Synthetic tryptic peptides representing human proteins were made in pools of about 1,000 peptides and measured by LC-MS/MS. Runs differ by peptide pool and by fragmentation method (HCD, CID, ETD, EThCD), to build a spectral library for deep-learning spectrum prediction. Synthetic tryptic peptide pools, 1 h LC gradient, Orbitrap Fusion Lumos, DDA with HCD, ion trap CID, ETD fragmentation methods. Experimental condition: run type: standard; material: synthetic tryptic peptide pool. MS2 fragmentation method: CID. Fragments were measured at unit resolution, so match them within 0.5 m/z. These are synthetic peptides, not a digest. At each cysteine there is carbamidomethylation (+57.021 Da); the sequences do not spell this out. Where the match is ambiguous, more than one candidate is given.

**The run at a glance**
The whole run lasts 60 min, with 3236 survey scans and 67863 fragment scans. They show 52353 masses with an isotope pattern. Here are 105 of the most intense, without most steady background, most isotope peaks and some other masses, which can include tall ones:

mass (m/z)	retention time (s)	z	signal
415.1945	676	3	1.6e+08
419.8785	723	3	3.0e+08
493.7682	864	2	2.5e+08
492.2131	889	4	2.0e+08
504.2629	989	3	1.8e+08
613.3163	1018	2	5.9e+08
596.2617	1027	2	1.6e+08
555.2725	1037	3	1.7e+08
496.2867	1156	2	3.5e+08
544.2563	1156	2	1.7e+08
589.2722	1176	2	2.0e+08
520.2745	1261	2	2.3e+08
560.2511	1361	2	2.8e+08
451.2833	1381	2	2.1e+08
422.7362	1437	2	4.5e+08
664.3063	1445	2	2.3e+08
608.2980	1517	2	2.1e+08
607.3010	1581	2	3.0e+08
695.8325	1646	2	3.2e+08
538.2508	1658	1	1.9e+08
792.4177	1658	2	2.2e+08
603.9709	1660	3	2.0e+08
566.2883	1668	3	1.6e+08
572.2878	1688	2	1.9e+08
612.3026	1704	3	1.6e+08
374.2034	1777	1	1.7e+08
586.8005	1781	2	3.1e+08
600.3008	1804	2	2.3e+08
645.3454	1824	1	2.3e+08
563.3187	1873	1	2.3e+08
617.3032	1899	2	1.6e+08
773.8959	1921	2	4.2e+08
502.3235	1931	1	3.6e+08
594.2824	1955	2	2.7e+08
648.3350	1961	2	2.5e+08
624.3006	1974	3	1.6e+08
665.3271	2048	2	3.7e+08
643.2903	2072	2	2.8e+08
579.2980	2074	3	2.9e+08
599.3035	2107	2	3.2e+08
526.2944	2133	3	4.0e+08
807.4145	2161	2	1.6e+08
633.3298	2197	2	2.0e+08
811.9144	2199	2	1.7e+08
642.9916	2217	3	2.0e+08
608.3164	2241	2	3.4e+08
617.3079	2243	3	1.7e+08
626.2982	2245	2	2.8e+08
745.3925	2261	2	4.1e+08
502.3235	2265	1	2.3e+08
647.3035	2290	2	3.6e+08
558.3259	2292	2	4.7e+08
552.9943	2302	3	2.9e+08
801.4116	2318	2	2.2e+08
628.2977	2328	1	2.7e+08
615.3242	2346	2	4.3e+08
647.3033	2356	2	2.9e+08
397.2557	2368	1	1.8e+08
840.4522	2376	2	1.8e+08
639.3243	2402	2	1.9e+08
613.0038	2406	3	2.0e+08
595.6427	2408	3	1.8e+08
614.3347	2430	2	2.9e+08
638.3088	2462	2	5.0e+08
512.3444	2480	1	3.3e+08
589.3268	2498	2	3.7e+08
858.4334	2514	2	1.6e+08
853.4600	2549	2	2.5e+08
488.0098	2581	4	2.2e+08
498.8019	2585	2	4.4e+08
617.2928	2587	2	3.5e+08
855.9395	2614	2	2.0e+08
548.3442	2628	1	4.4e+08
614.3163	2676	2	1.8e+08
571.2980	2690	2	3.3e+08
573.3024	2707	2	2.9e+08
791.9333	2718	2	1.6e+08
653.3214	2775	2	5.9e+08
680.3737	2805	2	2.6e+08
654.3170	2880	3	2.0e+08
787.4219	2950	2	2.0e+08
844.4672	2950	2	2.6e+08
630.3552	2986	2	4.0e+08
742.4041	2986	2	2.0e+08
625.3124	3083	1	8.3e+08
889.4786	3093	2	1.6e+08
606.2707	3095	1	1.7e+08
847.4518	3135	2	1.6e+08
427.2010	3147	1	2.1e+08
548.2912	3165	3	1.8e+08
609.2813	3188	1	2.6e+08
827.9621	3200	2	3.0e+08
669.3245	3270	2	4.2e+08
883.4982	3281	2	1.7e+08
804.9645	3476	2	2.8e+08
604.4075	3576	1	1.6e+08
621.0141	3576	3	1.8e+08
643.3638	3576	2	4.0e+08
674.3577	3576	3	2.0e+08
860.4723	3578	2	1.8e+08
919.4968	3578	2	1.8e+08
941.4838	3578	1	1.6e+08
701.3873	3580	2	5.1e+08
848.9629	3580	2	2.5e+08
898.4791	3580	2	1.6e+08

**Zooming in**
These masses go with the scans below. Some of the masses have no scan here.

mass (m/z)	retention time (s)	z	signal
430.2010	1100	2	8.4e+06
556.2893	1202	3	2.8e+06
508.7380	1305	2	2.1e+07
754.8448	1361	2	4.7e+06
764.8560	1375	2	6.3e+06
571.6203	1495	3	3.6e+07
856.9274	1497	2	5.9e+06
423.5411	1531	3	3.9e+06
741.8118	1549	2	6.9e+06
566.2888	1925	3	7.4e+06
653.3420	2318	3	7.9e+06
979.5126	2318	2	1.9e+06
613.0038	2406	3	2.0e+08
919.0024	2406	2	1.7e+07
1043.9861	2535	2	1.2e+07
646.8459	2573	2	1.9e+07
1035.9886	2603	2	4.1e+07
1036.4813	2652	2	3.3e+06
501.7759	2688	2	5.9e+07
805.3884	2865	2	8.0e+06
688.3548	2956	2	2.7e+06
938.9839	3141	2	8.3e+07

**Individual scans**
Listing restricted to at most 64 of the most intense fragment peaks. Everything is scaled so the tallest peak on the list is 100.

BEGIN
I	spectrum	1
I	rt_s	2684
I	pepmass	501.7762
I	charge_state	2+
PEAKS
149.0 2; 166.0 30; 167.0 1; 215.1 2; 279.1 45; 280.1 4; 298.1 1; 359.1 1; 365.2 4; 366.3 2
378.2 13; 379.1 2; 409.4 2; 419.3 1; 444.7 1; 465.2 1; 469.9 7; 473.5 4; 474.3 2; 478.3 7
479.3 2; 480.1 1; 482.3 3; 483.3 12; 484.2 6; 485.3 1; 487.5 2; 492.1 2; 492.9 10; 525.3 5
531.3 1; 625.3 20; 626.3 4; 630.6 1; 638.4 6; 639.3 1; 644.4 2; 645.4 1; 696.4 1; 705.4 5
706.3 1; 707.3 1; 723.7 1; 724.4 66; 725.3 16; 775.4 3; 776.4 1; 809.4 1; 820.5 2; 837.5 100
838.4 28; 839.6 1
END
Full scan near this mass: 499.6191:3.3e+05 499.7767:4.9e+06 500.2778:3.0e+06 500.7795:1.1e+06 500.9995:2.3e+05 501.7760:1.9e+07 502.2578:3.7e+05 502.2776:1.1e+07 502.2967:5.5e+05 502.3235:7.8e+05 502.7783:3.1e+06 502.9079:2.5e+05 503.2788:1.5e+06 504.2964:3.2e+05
Ranked matches:
1. NLHIFVIM(ox) - confident, 99%
Matched peaks:
166.0  y1+
279.1  y2+
365.2  b3+
378.2  y3+
379.1  y3+ iso1
478.3  b4+
479.3  b4+ iso1
492.9  precursor-H2O++
525.3  y4+
625.3  b5+
626.3  b5+ iso1
638.4  y5+
639.3  y5+ iso1
724.4  b6+
725.3  b6+ iso1
775.4  y6+
776.4  y6+ iso1
837.5  b7+
838.4  b7+ iso1

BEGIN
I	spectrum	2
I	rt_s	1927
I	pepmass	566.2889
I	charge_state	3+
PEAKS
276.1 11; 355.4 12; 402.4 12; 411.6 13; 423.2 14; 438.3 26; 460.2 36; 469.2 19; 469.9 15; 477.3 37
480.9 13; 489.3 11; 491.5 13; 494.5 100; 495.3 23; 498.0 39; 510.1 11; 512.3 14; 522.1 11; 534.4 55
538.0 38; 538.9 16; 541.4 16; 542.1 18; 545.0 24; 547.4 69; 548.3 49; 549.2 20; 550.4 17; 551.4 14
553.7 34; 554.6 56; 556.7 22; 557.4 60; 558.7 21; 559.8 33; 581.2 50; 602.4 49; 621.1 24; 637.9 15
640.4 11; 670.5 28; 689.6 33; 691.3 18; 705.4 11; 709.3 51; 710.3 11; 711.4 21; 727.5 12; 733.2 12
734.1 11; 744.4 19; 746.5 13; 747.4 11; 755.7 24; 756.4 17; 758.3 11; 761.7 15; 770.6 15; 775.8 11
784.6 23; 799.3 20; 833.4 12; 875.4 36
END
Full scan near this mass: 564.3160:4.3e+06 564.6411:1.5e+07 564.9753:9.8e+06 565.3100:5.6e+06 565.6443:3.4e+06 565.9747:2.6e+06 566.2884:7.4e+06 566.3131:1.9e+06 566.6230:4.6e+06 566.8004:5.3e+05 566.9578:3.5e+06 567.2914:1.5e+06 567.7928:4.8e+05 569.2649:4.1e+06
Ranked matches:
1. KNYAPVAMLQSAM(ox)TR - confident, 99%
Matched peaks:
276.1  y2+
423.2  y3+
438.3  b8++
460.2  b4-NH3+
477.3  b4+ or y8++
581.2  y5+
602.4  b11++
691.3  y6-H2O+
709.3  y6+
710.3  y6+ iso1
711.4  b13++
744.4  b7+
875.4  b8+

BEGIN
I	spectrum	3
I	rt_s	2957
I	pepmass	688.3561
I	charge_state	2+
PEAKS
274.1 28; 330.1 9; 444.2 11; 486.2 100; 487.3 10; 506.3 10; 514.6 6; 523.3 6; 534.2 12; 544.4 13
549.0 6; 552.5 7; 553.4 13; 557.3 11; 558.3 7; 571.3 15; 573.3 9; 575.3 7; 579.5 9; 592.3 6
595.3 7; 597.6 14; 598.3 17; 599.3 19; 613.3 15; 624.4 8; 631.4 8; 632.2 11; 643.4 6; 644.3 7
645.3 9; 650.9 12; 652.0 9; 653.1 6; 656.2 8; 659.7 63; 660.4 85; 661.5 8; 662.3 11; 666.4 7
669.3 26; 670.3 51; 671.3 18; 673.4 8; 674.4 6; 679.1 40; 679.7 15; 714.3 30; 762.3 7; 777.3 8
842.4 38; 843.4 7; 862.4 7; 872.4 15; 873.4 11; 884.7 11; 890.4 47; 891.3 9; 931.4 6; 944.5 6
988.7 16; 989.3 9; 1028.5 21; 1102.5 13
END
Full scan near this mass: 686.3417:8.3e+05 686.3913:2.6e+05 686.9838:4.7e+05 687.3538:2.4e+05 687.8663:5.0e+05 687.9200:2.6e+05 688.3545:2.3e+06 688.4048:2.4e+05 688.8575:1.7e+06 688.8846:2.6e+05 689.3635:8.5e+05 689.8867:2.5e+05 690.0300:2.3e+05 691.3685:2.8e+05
Ranked matches:
1. FSLWQDIPDVR - confident, 99%
Matched peaks:
274.1  y2+
330.1  b3-H2O+
486.2  y4+
487.3  y4+ iso1
514.6  y8++
534.2  b4+
571.3  y9++
599.3  y5+
644.3  b5-H2O+
645.3  b5-NH3+
662.3  b5+
679.1  precursor-H2O++
714.3  y6+
777.3  b6+
842.4  y7+
843.4  y7+ iso1
862.4  a7+
872.4  b7-H2O+
890.4  b7+
891.3  b7+ iso1
1028.5  y8+
1102.5  b9+

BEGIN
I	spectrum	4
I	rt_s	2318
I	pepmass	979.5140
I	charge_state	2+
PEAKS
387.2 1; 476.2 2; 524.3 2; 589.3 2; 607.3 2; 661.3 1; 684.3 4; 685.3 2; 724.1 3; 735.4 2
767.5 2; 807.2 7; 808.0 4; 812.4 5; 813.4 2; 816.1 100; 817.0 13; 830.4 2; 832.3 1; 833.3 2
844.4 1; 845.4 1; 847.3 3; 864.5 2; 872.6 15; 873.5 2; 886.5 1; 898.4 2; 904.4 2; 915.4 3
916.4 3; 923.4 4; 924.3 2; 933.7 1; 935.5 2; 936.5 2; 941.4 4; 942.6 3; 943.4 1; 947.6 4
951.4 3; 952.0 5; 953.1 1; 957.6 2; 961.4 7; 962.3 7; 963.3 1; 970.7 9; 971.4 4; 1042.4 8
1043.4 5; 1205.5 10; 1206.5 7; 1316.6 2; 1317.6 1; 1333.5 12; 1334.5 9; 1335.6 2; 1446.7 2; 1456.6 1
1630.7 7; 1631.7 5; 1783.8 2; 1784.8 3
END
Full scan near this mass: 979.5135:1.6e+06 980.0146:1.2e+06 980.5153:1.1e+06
Ranked matches:
1. LTIPSIQYTEQCHLVR - confident, 99%
Matched peaks:
387.2  y3+
524.3  y4+
607.3  b6-H2O+
684.3  y5+
685.3  y5+ iso1
724.1  y11++
735.4  b7-H2O+
812.4  y6+
813.4  y6+ iso1
816.1  y13++
872.6  y14++
898.4  b8-H2O+
916.4  b8+
923.4  y7-H2O+
941.4  y7+
942.6  y7+ iso1
970.7  precursor-H2O++
1042.4  y8+
1043.4  y8+ iso1
1205.5  y9+
1206.5  y9+ iso1
1333.5  y10+
1334.5  y10+ iso1
1446.7  y11+
1630.7  y13+
1631.7  y13+ iso1
1783.8  b15+
1784.8  b15+ iso1

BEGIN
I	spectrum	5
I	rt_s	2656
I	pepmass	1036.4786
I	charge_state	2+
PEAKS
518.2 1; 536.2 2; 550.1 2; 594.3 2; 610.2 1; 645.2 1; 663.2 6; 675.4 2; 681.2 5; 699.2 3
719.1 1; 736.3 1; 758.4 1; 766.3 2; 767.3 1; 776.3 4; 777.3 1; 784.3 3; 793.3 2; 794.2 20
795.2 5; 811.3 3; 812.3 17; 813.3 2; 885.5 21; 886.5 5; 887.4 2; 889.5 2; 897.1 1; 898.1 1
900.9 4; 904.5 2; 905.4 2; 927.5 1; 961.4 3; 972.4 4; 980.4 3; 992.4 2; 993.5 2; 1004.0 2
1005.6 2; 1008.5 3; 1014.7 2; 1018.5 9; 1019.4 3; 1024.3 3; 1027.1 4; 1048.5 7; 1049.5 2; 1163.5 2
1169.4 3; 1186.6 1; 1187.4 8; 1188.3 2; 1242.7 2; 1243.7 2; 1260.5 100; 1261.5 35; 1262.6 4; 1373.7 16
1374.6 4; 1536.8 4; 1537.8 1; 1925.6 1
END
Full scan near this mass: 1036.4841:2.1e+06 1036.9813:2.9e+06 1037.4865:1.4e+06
Ranked matches:
1. MSN(deam)SDYLPDYPLNSDLVK - probable, 95%
Matched peaks:
681.2  b6-H2O+
699.2  b6+
784.3  a7+
794.2  b7-H2O+
812.3  b7+
813.3  b7+ iso1
885.5  y8+
886.5  y8+ iso1
1024.3  b9+
1048.5  y9+
1049.5  y9+ iso1
1169.4  b10-H2O+
1187.4  b10+
1188.3  b10+ iso1
1243.7  y11-NH3+
1260.5  y11+
1261.5  y11+ iso1
1373.7  y12+
1374.6  y12+ iso1
1536.8  y13+
1537.8  y13+ iso1

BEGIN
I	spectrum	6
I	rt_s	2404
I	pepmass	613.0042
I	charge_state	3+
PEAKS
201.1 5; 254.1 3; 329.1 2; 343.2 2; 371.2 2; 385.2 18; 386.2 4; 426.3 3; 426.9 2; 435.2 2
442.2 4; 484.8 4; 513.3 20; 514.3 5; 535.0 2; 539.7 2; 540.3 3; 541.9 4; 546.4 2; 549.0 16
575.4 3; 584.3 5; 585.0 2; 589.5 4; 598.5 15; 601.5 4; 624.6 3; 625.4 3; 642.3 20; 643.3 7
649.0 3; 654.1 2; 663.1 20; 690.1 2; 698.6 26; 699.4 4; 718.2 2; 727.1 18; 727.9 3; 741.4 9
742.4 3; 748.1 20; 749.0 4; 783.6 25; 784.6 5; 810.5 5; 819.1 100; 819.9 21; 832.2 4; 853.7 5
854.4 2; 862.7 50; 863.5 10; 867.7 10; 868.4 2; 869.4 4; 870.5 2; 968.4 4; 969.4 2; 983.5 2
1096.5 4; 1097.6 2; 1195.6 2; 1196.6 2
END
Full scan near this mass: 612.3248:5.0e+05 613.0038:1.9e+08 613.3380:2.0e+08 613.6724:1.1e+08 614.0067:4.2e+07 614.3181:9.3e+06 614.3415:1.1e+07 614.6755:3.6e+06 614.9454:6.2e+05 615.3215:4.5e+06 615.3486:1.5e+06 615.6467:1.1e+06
Ranked matches:
1. ISAAVFHLEQVEQPLR - confident, 99%
Matched peaks:
201.1  b2+
254.1  b3-H2O+
343.2  b4+
371.2  y6++
385.2  y3+
386.2  y3+ iso1
435.2  y7++
442.2  b5+
484.8  b9++
513.3  y4+
514.3  y4+ iso1
549.0  b10++
598.5  b11++
642.3  y5+
643.3  y5+ iso1
663.1  b12++
698.6  y11++
727.1  b13++
741.4  y6+
742.4  y6+ iso1
748.1  y12++
783.6  y13++
819.1  y14++
862.7  y15++
869.4  y7+
870.5  y7+ iso1
968.4  b9+
969.4  b9+ iso1
1096.5  b10+
1097.6  b10+ iso1
1195.6  b11+
1196.6  b11+ iso1

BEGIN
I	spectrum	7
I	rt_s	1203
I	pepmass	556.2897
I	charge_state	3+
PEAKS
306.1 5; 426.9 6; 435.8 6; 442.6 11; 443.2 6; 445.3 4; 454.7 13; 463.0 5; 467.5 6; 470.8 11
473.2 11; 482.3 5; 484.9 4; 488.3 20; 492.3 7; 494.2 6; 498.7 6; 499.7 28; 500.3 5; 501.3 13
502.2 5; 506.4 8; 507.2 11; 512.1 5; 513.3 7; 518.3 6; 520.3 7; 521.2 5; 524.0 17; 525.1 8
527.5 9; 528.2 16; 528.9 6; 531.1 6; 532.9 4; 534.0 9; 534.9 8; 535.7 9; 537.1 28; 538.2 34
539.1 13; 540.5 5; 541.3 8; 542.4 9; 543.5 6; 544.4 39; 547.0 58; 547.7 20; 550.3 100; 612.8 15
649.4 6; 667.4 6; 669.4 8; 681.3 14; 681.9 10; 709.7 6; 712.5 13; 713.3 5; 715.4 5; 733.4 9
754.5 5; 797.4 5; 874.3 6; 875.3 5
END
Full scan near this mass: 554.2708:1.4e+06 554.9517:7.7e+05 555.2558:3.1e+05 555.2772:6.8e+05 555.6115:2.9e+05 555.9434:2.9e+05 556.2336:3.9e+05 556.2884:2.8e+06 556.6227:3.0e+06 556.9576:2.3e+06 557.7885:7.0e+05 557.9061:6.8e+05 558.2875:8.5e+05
Ranked matches:
1. RSSSLTTHQIIHTGE - confident, 99%
Matched peaks:
306.1  y3+
435.8  b8++
443.2  y4+
454.7  b12+++
499.7  b9++
513.3  b5-H2O+
518.3  y9++
538.2  y5-H2O+
539.1  y5-H2O+ iso1
550.3  precursor-H2O+++
612.8  b11++
669.4  y6+
681.3  b12++
712.5  y13++
733.4  b7+
797.4  y7+

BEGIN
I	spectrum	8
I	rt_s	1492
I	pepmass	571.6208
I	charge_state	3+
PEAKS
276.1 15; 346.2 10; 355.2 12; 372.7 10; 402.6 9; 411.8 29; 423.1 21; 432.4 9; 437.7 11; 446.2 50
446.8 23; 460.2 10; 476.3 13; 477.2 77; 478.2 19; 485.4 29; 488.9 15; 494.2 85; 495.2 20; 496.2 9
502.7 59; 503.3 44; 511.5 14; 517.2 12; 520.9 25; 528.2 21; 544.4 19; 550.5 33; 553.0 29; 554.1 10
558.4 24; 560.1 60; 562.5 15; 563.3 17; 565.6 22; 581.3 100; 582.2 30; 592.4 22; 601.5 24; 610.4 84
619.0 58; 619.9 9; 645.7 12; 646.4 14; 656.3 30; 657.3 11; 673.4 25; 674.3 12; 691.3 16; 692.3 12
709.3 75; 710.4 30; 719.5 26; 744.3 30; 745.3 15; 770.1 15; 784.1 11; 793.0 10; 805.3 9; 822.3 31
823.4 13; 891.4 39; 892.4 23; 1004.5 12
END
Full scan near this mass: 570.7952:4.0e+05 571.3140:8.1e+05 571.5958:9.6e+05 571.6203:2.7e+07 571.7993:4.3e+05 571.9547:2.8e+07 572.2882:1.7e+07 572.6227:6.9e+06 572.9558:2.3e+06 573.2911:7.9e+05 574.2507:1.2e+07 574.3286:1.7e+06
Compared with scan 2, this peptide measures about 16.00 Da heavier. Shared peaks include that scan's b7+, y2+, y3+, y5+ and y6+. Shifted by that mass, divided by the ion's charge: scan 2's b8+ to 891.4, b8++ to 446.2, b11++ to 610.4, b13++ to 719.5.
Ranked matches:
1. KNYAPVAM(ox)LQSAM(ox)TR - confident, 99%
Matched peaks:
276.1  y2+
355.2  y6++
372.7  b7++
411.8  y7++
423.1  y3+
446.2  b8++
460.2  b4-NH3+
477.2  b4+
478.2  b4+ iso1
485.4  y8++
494.2  y4+
495.2  y4+ iso1
502.7  b9++
520.9  y9++
565.6  precursor-H2O+++
581.3  y5+
582.2  y5+ iso1
610.4  b11++
619.0  y11++
656.3  b6-NH3+
657.3  b6-NH3+ iso1
673.4  b6+
674.3  b6+ iso1
691.3  y6-H2O+
709.3  y6+
710.4  y6+ iso1
719.5  b13++
744.3  b7+
745.3  b7+ iso1
770.1  b14++
793.0  y14++
805.3  y7-NH3+
822.3  y7+
823.4  y7+ iso1
891.4  b8+
892.4  b8+ iso1
1004.5  b9+

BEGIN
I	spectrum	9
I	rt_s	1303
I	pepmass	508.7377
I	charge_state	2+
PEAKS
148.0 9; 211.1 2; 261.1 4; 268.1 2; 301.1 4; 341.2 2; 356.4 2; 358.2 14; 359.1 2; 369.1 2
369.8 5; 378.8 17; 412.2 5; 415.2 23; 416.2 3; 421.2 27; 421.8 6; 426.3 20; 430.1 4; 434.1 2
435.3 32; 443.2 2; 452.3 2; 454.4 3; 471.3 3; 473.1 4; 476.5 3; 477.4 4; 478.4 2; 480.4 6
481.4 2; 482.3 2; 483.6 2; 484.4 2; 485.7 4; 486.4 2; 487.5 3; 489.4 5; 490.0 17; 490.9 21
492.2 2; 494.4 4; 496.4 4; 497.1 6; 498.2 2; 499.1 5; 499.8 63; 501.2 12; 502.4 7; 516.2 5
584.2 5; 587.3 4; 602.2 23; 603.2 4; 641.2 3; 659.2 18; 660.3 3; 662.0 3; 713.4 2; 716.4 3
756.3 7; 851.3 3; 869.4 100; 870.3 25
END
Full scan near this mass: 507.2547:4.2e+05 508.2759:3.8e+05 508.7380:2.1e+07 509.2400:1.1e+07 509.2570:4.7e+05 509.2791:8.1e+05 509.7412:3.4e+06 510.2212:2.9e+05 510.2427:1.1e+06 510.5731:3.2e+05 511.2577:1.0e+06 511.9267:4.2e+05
Ranked matches:
1. YHEATGPLE - confident, 99%
Matched peaks:
148.0  y1+
261.1  y2+
301.1  b2+
358.2  y3+
359.1  y3+ iso1
378.8  b7++
412.2  b3-H2O+
415.2  y4+
416.2  y4+ iso1
426.3  b8-H2O++
430.1  b3+
435.3  b8++
499.8  precursor-H2O++
501.2  b4+
516.2  y5+
584.2  b5-H2O+
587.3  y6+
602.2  b5+
603.2  b5+ iso1
641.2  b6-H2O+
659.2  b6+
660.3  b6+ iso1
716.4  y7+
756.3  b7+
851.3  b8-H2O+
869.4  b8+
870.3  b8+ iso1

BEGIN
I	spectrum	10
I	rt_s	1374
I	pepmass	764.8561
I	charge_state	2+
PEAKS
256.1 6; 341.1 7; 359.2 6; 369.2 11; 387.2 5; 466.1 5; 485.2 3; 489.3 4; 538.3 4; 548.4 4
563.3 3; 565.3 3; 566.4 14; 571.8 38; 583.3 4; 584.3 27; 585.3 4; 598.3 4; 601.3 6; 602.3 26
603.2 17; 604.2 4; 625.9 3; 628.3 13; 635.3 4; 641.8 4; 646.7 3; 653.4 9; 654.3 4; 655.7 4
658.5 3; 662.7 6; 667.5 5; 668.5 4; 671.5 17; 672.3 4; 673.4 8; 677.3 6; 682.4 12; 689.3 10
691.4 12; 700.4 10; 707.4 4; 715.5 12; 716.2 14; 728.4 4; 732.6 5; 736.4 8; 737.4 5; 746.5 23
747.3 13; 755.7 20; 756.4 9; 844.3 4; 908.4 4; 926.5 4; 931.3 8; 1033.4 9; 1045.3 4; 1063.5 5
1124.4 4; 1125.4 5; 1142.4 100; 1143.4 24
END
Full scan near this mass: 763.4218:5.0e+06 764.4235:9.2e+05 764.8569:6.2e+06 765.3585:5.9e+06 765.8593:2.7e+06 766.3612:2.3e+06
Ranked matches:
1. VSSLPNSQIHCSAE - confident, 99%
Matched peaks:
256.1  b3-H2O+
359.2  a4+
369.2  b4-H2O+
387.2  b4+
571.8  y10++
598.3  b6+
628.3  y11++
691.4  b13++
715.5  y13++
716.2  y6+
755.7  precursor-H2O++
844.3  y7+
908.4  b9-H2O+
926.5  b9+
931.3  y8+
1063.5  b10+
1124.4  y10-H2O+
1125.4  y10-NH3+
1142.4  y10+
1143.4  y10+ iso1

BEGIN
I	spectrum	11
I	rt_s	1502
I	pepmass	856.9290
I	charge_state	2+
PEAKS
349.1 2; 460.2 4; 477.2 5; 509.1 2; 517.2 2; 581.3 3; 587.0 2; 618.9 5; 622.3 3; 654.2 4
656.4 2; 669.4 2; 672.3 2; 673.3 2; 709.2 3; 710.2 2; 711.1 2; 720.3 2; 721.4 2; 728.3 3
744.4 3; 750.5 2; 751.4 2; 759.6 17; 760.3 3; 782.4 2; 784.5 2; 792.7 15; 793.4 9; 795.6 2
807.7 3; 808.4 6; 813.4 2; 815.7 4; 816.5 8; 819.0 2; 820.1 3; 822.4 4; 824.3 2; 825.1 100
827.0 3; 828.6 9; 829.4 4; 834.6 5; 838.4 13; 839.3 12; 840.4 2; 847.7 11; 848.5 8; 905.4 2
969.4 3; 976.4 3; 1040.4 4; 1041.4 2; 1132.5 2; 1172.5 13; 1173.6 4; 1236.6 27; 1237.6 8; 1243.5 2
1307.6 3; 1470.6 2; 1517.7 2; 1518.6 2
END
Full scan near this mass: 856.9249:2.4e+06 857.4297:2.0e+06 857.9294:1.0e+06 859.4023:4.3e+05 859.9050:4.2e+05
The same neutral mass as scan 8, at another charge and at about the same time. The peaks in common include scan 8's b6+, b7+, y5+, y6+, y7+, y11++ and y14++.
Ranked matches:
1. KNYAPVAM(ox)LQSAM(ox)TR - confident, 99%
Matched peaks:
460.2  b4-NH3+
581.3  y5+
618.9  y11++
654.2  y12++
656.4  b6-NH3+
673.3  b6+
709.2  y6+
710.2  y6+ iso1
744.4  b7+
792.7  y14++
822.4  y7+
847.7  precursor-H2O++
969.4  y8+
976.4  a9+
1040.4  y9+
1041.4  y9+ iso1
1132.5  b10+
1236.6  y11+
1237.6  y11+ iso1
1307.6  y12+
1470.6  y13+

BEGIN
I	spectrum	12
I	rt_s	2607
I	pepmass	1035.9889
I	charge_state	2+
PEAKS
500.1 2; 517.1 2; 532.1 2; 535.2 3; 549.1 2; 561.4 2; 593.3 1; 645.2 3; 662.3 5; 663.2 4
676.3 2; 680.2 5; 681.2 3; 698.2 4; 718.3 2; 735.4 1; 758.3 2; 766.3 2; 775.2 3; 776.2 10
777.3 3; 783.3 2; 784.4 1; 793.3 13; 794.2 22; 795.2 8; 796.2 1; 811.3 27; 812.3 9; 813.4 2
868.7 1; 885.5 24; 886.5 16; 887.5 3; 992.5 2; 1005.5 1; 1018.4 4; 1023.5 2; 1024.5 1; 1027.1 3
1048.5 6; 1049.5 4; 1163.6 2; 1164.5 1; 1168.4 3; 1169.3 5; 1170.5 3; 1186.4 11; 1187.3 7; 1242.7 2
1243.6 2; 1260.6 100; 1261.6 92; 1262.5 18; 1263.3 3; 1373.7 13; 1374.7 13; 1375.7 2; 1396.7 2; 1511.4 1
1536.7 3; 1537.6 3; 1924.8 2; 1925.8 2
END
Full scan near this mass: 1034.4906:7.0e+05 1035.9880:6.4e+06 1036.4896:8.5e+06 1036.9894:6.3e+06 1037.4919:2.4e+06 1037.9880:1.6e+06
Compared with scan 5, this peptide measures about 0.98 Da lighter. The peaks in common include that scan's y8+, y9+, y11+, y12+ and y13+.
Ranked matches:
1. MSNSDYLPDYPLNSDLVK - confident, 99%
Matched peaks:
517.1  b5-H2O+
535.2  b5+
561.4  y5+
680.2  b6-H2O+
698.2  b6+
783.3  a7+
793.3  b7-H2O+
794.2  b7-NH3+
795.2  b7-NH3+ iso1
811.3  b7+
812.3  b7+ iso1
885.5  y8+
886.5  y8+ iso1
1023.5  b9+
1024.5  b9+ iso1
1027.1  precursor-H2O++
1048.5  y9+
1049.5  y9+ iso1
1168.4  b10-H2O+
1169.3  b10-NH3+
1170.5  b10-NH3+ iso1
1186.4  b10+
1187.3  b10+ iso1
1243.6  y11-NH3+
1260.6  y11+
1261.6  y11+ iso1
1373.7  y12+
1374.7  y12+ iso1
1536.7  y13+
1537.6  y13+ iso1

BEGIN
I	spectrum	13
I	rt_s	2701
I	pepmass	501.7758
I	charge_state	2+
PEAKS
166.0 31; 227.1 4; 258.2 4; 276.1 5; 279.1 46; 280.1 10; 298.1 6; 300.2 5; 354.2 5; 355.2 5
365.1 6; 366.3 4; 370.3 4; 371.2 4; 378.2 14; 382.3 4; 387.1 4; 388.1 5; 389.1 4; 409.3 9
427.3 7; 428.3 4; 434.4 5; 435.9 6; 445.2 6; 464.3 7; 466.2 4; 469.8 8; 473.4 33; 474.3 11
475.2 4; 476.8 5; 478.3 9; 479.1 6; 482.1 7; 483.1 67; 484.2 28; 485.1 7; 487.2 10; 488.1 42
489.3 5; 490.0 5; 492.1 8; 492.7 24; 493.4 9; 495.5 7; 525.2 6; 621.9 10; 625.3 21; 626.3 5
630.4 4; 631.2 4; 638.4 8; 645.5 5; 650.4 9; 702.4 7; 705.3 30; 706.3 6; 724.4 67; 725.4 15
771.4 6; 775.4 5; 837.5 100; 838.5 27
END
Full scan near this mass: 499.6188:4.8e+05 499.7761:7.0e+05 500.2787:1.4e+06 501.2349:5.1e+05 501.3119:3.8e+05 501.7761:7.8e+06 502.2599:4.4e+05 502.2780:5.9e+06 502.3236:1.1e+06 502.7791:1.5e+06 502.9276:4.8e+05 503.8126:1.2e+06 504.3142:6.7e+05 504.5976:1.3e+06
The same precursor as scan 1 and at about the same time. Shared peaks include that scan's b6+, b7+, y1+, y2+, y3+, y4+, y5+ and y6+.
Ranked matches:
1. NLHIFVIM(ox) - confident, 99%
Matched peaks:
166.0  y1+
279.1  y2+
365.1  b3+
378.2  y3+
478.3  b4+
492.7  precursor-H2O++
525.2  y4+
625.3  b5+
626.3  b5+ iso1
638.4  y5+
724.4  b6+
725.4  b6+ iso1
775.4  y6+
837.5  b7+
838.5  b7+ iso1

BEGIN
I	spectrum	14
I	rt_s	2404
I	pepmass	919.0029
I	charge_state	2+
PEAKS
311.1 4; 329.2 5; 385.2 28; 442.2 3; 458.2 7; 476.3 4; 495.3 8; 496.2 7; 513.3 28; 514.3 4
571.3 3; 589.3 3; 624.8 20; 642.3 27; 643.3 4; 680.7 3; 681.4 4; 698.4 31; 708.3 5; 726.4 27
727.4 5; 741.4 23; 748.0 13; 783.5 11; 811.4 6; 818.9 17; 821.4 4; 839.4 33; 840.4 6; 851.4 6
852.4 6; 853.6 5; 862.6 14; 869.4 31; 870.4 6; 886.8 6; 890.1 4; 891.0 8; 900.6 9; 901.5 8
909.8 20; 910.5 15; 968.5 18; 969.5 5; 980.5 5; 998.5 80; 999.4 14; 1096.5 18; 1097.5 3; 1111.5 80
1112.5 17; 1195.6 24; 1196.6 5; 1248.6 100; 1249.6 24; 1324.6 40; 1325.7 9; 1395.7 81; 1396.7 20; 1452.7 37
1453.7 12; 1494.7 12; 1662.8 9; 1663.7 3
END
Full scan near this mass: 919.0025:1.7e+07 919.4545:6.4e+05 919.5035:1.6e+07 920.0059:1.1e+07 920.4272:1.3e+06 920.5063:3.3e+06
Same neutral mass as scan 6, at another charge and at about the same time. The peaks in common include that scan's y5+, y6+, y7+, y11++, y12++, y13++, y14++ and y15++.
Ranked matches:
1. ISAAVFHLEQVEQPLR - confident, 99%
Matched peaks:
385.2  y3+
442.2  b5+
495.3  y4-H2O+
513.3  y4+
514.3  y4+ iso1
571.3  b6-H2O+
589.3  b6+
624.8  y10++
642.3  y5+
643.3  y5+ iso1
698.4  y11++
708.3  b7-H2O+
726.4  b7+
727.4  b7+ iso1
741.4  y6+
748.0  y12++
783.5  y13++
811.4  a8+
818.9  y14++
821.4  b8-H2O+
839.4  b8+
840.4  b8+ iso1
851.4  y7-H2O+
852.4  y7-NH3+
862.6  y15++
869.4  y7+
870.4  y7+ iso1
909.8  precursor-H2O++
968.5  b9+
969.5  b9+ iso1
980.5  y8-H2O+
998.5  y8+
999.4  y8+ iso1
1096.5  b10+
1097.5  b10+ iso1
1111.5  y9+
1112.5  y9+ iso1
1195.6  b11+
1196.6  b11+ iso1
1248.6  y10+
1249.6  y10+ iso1
1324.6  b12+
1325.7  b12+ iso1
1395.7  y11+
1396.7  y11+ iso1
1452.7  b13+
1453.7  b13+ iso1
1494.7  y12+
1662.8  b15+
1663.7  b15+ iso1

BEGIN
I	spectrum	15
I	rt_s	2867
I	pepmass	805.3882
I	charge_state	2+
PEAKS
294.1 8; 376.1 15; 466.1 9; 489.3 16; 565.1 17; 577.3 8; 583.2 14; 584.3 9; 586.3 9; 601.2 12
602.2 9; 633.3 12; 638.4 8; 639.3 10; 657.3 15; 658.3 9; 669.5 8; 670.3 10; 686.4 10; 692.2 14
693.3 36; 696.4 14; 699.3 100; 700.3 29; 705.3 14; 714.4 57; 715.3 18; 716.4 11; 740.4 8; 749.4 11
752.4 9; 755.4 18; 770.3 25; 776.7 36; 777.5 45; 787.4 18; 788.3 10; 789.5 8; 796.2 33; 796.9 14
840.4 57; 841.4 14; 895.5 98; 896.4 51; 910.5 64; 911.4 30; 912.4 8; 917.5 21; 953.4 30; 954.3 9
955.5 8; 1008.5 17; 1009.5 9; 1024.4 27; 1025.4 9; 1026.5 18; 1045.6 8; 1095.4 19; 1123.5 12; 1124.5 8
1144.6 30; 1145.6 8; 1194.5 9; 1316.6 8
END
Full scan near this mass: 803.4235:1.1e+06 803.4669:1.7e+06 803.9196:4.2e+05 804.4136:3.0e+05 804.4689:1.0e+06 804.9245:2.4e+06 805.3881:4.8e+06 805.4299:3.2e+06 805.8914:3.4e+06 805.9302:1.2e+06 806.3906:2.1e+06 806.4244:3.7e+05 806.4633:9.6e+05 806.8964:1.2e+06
Ranked matches:
1. ISWQAAIFKVGDDC - confident, 99%
Matched peaks:
294.1  y2+
466.1  y4+
565.1  y5+
586.3  b5+
639.3  b6-H2O+
657.3  b6+
693.3  y6+
705.3  y12++
752.4  b7-H2O+
770.3  b7+
796.2  precursor-H2O++
840.4  y7+
841.4  y7+ iso1
917.5  b8+
953.4  y8+
954.3  y8+ iso1
1024.4  y9+
1025.4  y9+ iso1
1045.6  b9+
1095.4  y10+
1144.6  b10+
1145.6  b10+ iso1
1316.6  b12+

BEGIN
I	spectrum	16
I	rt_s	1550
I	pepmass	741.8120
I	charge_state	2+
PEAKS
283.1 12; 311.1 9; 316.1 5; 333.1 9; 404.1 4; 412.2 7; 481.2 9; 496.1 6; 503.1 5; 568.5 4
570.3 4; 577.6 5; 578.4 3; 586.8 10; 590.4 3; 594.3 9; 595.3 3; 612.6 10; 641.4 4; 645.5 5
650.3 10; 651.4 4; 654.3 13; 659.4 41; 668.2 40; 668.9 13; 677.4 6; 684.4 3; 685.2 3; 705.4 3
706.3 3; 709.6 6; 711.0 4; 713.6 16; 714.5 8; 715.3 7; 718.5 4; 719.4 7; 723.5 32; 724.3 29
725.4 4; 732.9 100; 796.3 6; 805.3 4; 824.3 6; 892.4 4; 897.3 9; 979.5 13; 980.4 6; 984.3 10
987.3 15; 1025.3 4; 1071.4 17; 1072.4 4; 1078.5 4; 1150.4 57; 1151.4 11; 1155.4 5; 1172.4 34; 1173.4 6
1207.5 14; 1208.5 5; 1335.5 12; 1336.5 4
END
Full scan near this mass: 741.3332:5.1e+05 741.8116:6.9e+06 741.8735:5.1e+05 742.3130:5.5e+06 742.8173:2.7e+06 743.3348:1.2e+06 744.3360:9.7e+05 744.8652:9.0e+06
Ranked matches:
1. FYTSSTHYYGQE - confident, 99%
Matched peaks:
283.1  a2+
311.1  b2+
316.1  y3-NH3+
333.1  y3+
412.2  b3+
481.2  b4-H2O+
496.1  y4+
586.8  y10++
668.2  y11++ or b11++
732.9  precursor-H2O++
824.3  b7+
897.3  y7+
984.3  y8+
987.3  b8+
1071.4  y9+
1072.4  y9+ iso1
1150.4  b9+
1151.4  b9+ iso1
1155.4  y10-NH3+
1172.4  y10+
1173.4  y10+ iso1
1207.5  b10+
1208.5  b10+ iso1
1335.5  y11+ or b11+

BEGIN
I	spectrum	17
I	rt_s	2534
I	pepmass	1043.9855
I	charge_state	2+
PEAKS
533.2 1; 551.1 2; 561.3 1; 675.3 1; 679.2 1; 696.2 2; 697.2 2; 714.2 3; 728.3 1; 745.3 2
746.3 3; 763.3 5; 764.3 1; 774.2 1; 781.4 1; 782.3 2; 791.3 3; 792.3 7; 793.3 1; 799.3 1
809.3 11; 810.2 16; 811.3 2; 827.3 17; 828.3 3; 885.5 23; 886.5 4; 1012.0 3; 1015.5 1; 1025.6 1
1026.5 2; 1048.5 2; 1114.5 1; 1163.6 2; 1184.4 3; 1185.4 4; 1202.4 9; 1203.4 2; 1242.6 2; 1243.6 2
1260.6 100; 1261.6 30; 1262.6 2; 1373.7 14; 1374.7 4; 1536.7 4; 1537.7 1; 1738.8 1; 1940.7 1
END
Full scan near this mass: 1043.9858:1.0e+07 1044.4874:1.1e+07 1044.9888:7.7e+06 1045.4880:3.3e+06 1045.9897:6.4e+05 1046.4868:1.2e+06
Against scan 12, this peptide measures about 15.99 Da heavier. Recurring here: that scan's y5+, y8+, y11+, y12+ and y13+. Moved by the same mass: that scan's b5+ to 551.1, b6+ to 714.2, b7+ to 827.3, b10+ to 1202.4.
Ranked matches:
1. M(ox)SNSDYLPDYPLNSDLVK - confident, 99%
Matched peaks:
533.2  b5-H2O+
551.1  b5+
561.3  y5+
675.3  y6+
696.2  b6-H2O+
714.2  b6+
809.3  b7-H2O+
810.2  b7-NH3+
811.3  b7-NH3+ iso1
827.3  b7+
828.3  b7+ iso1
885.5  y8+
886.5  y8+ iso1
1184.4  b10-H2O+
1185.4  b10-NH3+
1202.4  b10+
1203.4  b10+ iso1
1242.6  y11-H2O+
1260.6  y11+
1261.6  y11+ iso1
1373.7  y12+
1374.7  y12+ iso1
1536.7  y13+
1537.7  y13+ iso1

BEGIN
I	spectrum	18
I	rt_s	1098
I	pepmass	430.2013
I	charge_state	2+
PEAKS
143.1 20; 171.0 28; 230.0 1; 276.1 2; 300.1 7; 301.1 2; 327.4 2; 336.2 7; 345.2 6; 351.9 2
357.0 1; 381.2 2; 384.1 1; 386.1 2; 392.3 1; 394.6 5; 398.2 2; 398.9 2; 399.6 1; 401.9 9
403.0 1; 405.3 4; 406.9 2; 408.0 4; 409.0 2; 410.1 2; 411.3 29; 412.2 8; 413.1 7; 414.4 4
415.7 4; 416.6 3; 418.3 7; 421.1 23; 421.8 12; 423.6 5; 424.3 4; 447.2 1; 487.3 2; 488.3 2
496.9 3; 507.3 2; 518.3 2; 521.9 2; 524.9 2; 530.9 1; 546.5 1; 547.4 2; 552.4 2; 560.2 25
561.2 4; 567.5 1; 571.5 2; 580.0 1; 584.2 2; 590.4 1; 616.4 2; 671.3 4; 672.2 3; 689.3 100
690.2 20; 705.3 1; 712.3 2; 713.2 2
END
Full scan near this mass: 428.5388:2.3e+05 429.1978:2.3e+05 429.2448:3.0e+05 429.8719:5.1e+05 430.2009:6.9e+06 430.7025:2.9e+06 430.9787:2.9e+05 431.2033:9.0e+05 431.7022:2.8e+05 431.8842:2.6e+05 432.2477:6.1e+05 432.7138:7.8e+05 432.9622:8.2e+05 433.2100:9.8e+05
Ranked matches:
1. AVEFHQE - confident, 99%
Matched peaks:
143.1  a2+
171.0  b2+
300.1  b3+
345.2  y5++
413.1  y3+
421.1  precursor-H2O++
560.2  y4+
561.2  y4+ iso1
671.3  y5-H2O+
689.3  y5+
690.2  y5+ iso1

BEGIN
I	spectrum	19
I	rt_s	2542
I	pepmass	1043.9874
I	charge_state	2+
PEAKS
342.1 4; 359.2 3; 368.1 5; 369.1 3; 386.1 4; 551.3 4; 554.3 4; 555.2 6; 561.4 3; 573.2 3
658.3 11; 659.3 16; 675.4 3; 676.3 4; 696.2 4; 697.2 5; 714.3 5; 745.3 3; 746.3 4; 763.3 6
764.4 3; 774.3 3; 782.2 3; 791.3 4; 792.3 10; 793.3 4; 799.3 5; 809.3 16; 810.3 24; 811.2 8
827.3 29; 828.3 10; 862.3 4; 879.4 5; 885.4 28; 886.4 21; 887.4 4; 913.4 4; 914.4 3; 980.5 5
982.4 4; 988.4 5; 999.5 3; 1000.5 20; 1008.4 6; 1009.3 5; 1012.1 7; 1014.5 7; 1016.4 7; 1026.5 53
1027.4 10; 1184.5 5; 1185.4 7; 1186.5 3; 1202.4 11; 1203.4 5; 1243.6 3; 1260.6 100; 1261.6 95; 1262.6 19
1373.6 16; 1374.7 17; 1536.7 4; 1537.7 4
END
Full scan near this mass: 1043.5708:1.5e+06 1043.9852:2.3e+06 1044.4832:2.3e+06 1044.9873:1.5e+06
The same precursor as scan 17 and at about the same time. The peaks in common include that scan's b7+, b10+, y5+, y6+, y8+, y11+, y12+ and y13+.
Ranked matches:
1. M(ox)SNSDYLPDYPLNSDLVK - probable, 90%
Matched peaks:
359.2  y3+
551.3  b5+
561.4  y5+
658.3  y6-NH3+
675.4  y6+
696.2  b6-H2O+
697.2  b6-NH3+
714.3  b6+
799.3  a7+
809.3  b7-H2O+
810.3  b7-NH3+
811.2  b7-NH3+ iso1
827.3  b7+
828.3  b7+ iso1
885.4  y8+
1184.5  b10-H2O+
1185.4  b10-NH3+
1186.5  b10-NH3+ iso1
1202.4  b10+
1203.4  b10+ iso1
1243.6  y11-NH3+
1260.6  y11+
1261.6  y11+ iso1
1373.6  y12+
1536.7  y13+

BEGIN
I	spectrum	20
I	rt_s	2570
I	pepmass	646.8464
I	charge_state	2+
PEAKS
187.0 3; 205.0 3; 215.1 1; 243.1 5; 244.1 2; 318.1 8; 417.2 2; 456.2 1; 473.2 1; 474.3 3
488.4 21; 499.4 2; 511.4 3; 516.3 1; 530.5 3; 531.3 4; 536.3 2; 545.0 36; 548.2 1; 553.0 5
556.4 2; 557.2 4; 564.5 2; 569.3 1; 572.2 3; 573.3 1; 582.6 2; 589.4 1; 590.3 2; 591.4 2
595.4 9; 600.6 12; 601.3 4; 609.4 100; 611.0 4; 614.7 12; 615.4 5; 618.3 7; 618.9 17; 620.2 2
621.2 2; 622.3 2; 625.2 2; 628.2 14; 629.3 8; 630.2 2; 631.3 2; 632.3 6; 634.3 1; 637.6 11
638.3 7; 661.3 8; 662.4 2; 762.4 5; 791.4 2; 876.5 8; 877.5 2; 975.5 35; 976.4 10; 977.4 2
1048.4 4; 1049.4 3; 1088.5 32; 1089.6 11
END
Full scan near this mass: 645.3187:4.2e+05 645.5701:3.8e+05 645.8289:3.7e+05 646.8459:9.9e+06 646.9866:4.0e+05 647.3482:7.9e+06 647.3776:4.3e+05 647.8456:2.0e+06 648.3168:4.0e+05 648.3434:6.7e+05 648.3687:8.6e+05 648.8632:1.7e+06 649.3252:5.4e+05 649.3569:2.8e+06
Ranked matches:
1. RIYDITNVLEG - confident, 99%
Matched peaks:
187.0  y2-H2O+
205.0  y2+
318.1  y3+
417.2  y4+
488.4  b8++
545.0  b9++
609.4  b10++
632.3  y6+
637.6  precursor-H2O++
661.3  b5+
662.4  b5+ iso1
762.4  b6+
876.5  b7+
877.5  b7+ iso1
975.5  b8+
976.4  b8+ iso1
1088.5  b9+
1089.6  b9+ iso1

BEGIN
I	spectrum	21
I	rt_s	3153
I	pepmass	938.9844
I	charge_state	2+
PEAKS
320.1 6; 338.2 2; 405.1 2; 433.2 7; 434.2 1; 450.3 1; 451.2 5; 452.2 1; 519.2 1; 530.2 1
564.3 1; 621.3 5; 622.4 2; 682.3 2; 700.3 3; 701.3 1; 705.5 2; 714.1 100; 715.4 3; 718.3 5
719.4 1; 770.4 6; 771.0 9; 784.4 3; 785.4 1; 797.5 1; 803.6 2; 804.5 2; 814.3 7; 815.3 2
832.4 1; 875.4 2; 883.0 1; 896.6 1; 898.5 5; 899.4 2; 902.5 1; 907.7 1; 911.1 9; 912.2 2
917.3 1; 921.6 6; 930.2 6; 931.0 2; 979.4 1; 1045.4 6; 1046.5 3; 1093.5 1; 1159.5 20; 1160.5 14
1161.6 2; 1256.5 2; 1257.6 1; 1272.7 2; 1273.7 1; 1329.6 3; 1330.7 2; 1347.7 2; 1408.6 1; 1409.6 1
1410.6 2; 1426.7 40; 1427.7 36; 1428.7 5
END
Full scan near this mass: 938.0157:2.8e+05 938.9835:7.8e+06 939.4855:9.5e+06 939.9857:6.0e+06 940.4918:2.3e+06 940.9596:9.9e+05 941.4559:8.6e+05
Ranked matches:
1. SYSLPGINFNYGLYIR - confident, 99%
Matched peaks:
320.1  b3-H2O+
338.2  b3+
621.3  y5+
622.4  y5+ iso1
700.3  b7-H2O+
701.3  b7-H2O+ iso1
714.1  y12++
718.3  b7+
719.4  b7+ iso1
770.4  y13++
784.4  y6+
785.4  y6+ iso1
814.3  b8-H2O+
832.4  b8+
898.5  y7+
899.4  y7+ iso1
1045.4  y8+
1046.5  y8+ iso1
1093.5  b10+
1159.5  y9+
1160.5  y9+ iso1
1272.7  y10+
1273.7  y10+ iso1
1329.6  y11+
1330.7  y11+ iso1
1426.7  y12+
1427.7  y12+ iso1

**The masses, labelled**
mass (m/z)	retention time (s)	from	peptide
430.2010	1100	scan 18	AVEFHQE
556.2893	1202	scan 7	RSSSLTTHQIIHTGE
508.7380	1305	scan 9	YHEATGPLE
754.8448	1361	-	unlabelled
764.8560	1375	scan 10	VSSLPNSQIHCSAE
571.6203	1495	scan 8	KNYAPVAM(ox)LQSAM(ox)TR
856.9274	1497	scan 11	KNYAPVAM(ox)LQSAM(ox)TR
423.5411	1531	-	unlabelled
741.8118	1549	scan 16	FYTSSTHYYGQE
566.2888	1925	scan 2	KNYAPVAMLQSAM(ox)TR
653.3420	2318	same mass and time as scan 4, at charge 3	LTIPSIQYTEQCHLVR
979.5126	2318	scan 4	LTIPSIQYTEQCHLVR
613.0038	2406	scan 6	ISAAVFHLEQVEQPLR
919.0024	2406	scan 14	ISAAVFHLEQVEQPLR
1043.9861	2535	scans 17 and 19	M(ox)SNSDYLPDYPLNSDLVK
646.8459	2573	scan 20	RIYDITNVLEG
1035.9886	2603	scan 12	MSNSDYLPDYPLNSDLVK
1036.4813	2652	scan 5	MSN(deam)SDYLPDYPLNSDLVK
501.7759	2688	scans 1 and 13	NLHIFVIM(ox)
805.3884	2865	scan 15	ISWQAAIFKVGDDC
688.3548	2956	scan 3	FSLWQDIPDVR
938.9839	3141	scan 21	SYSLPGINFNYGLYIR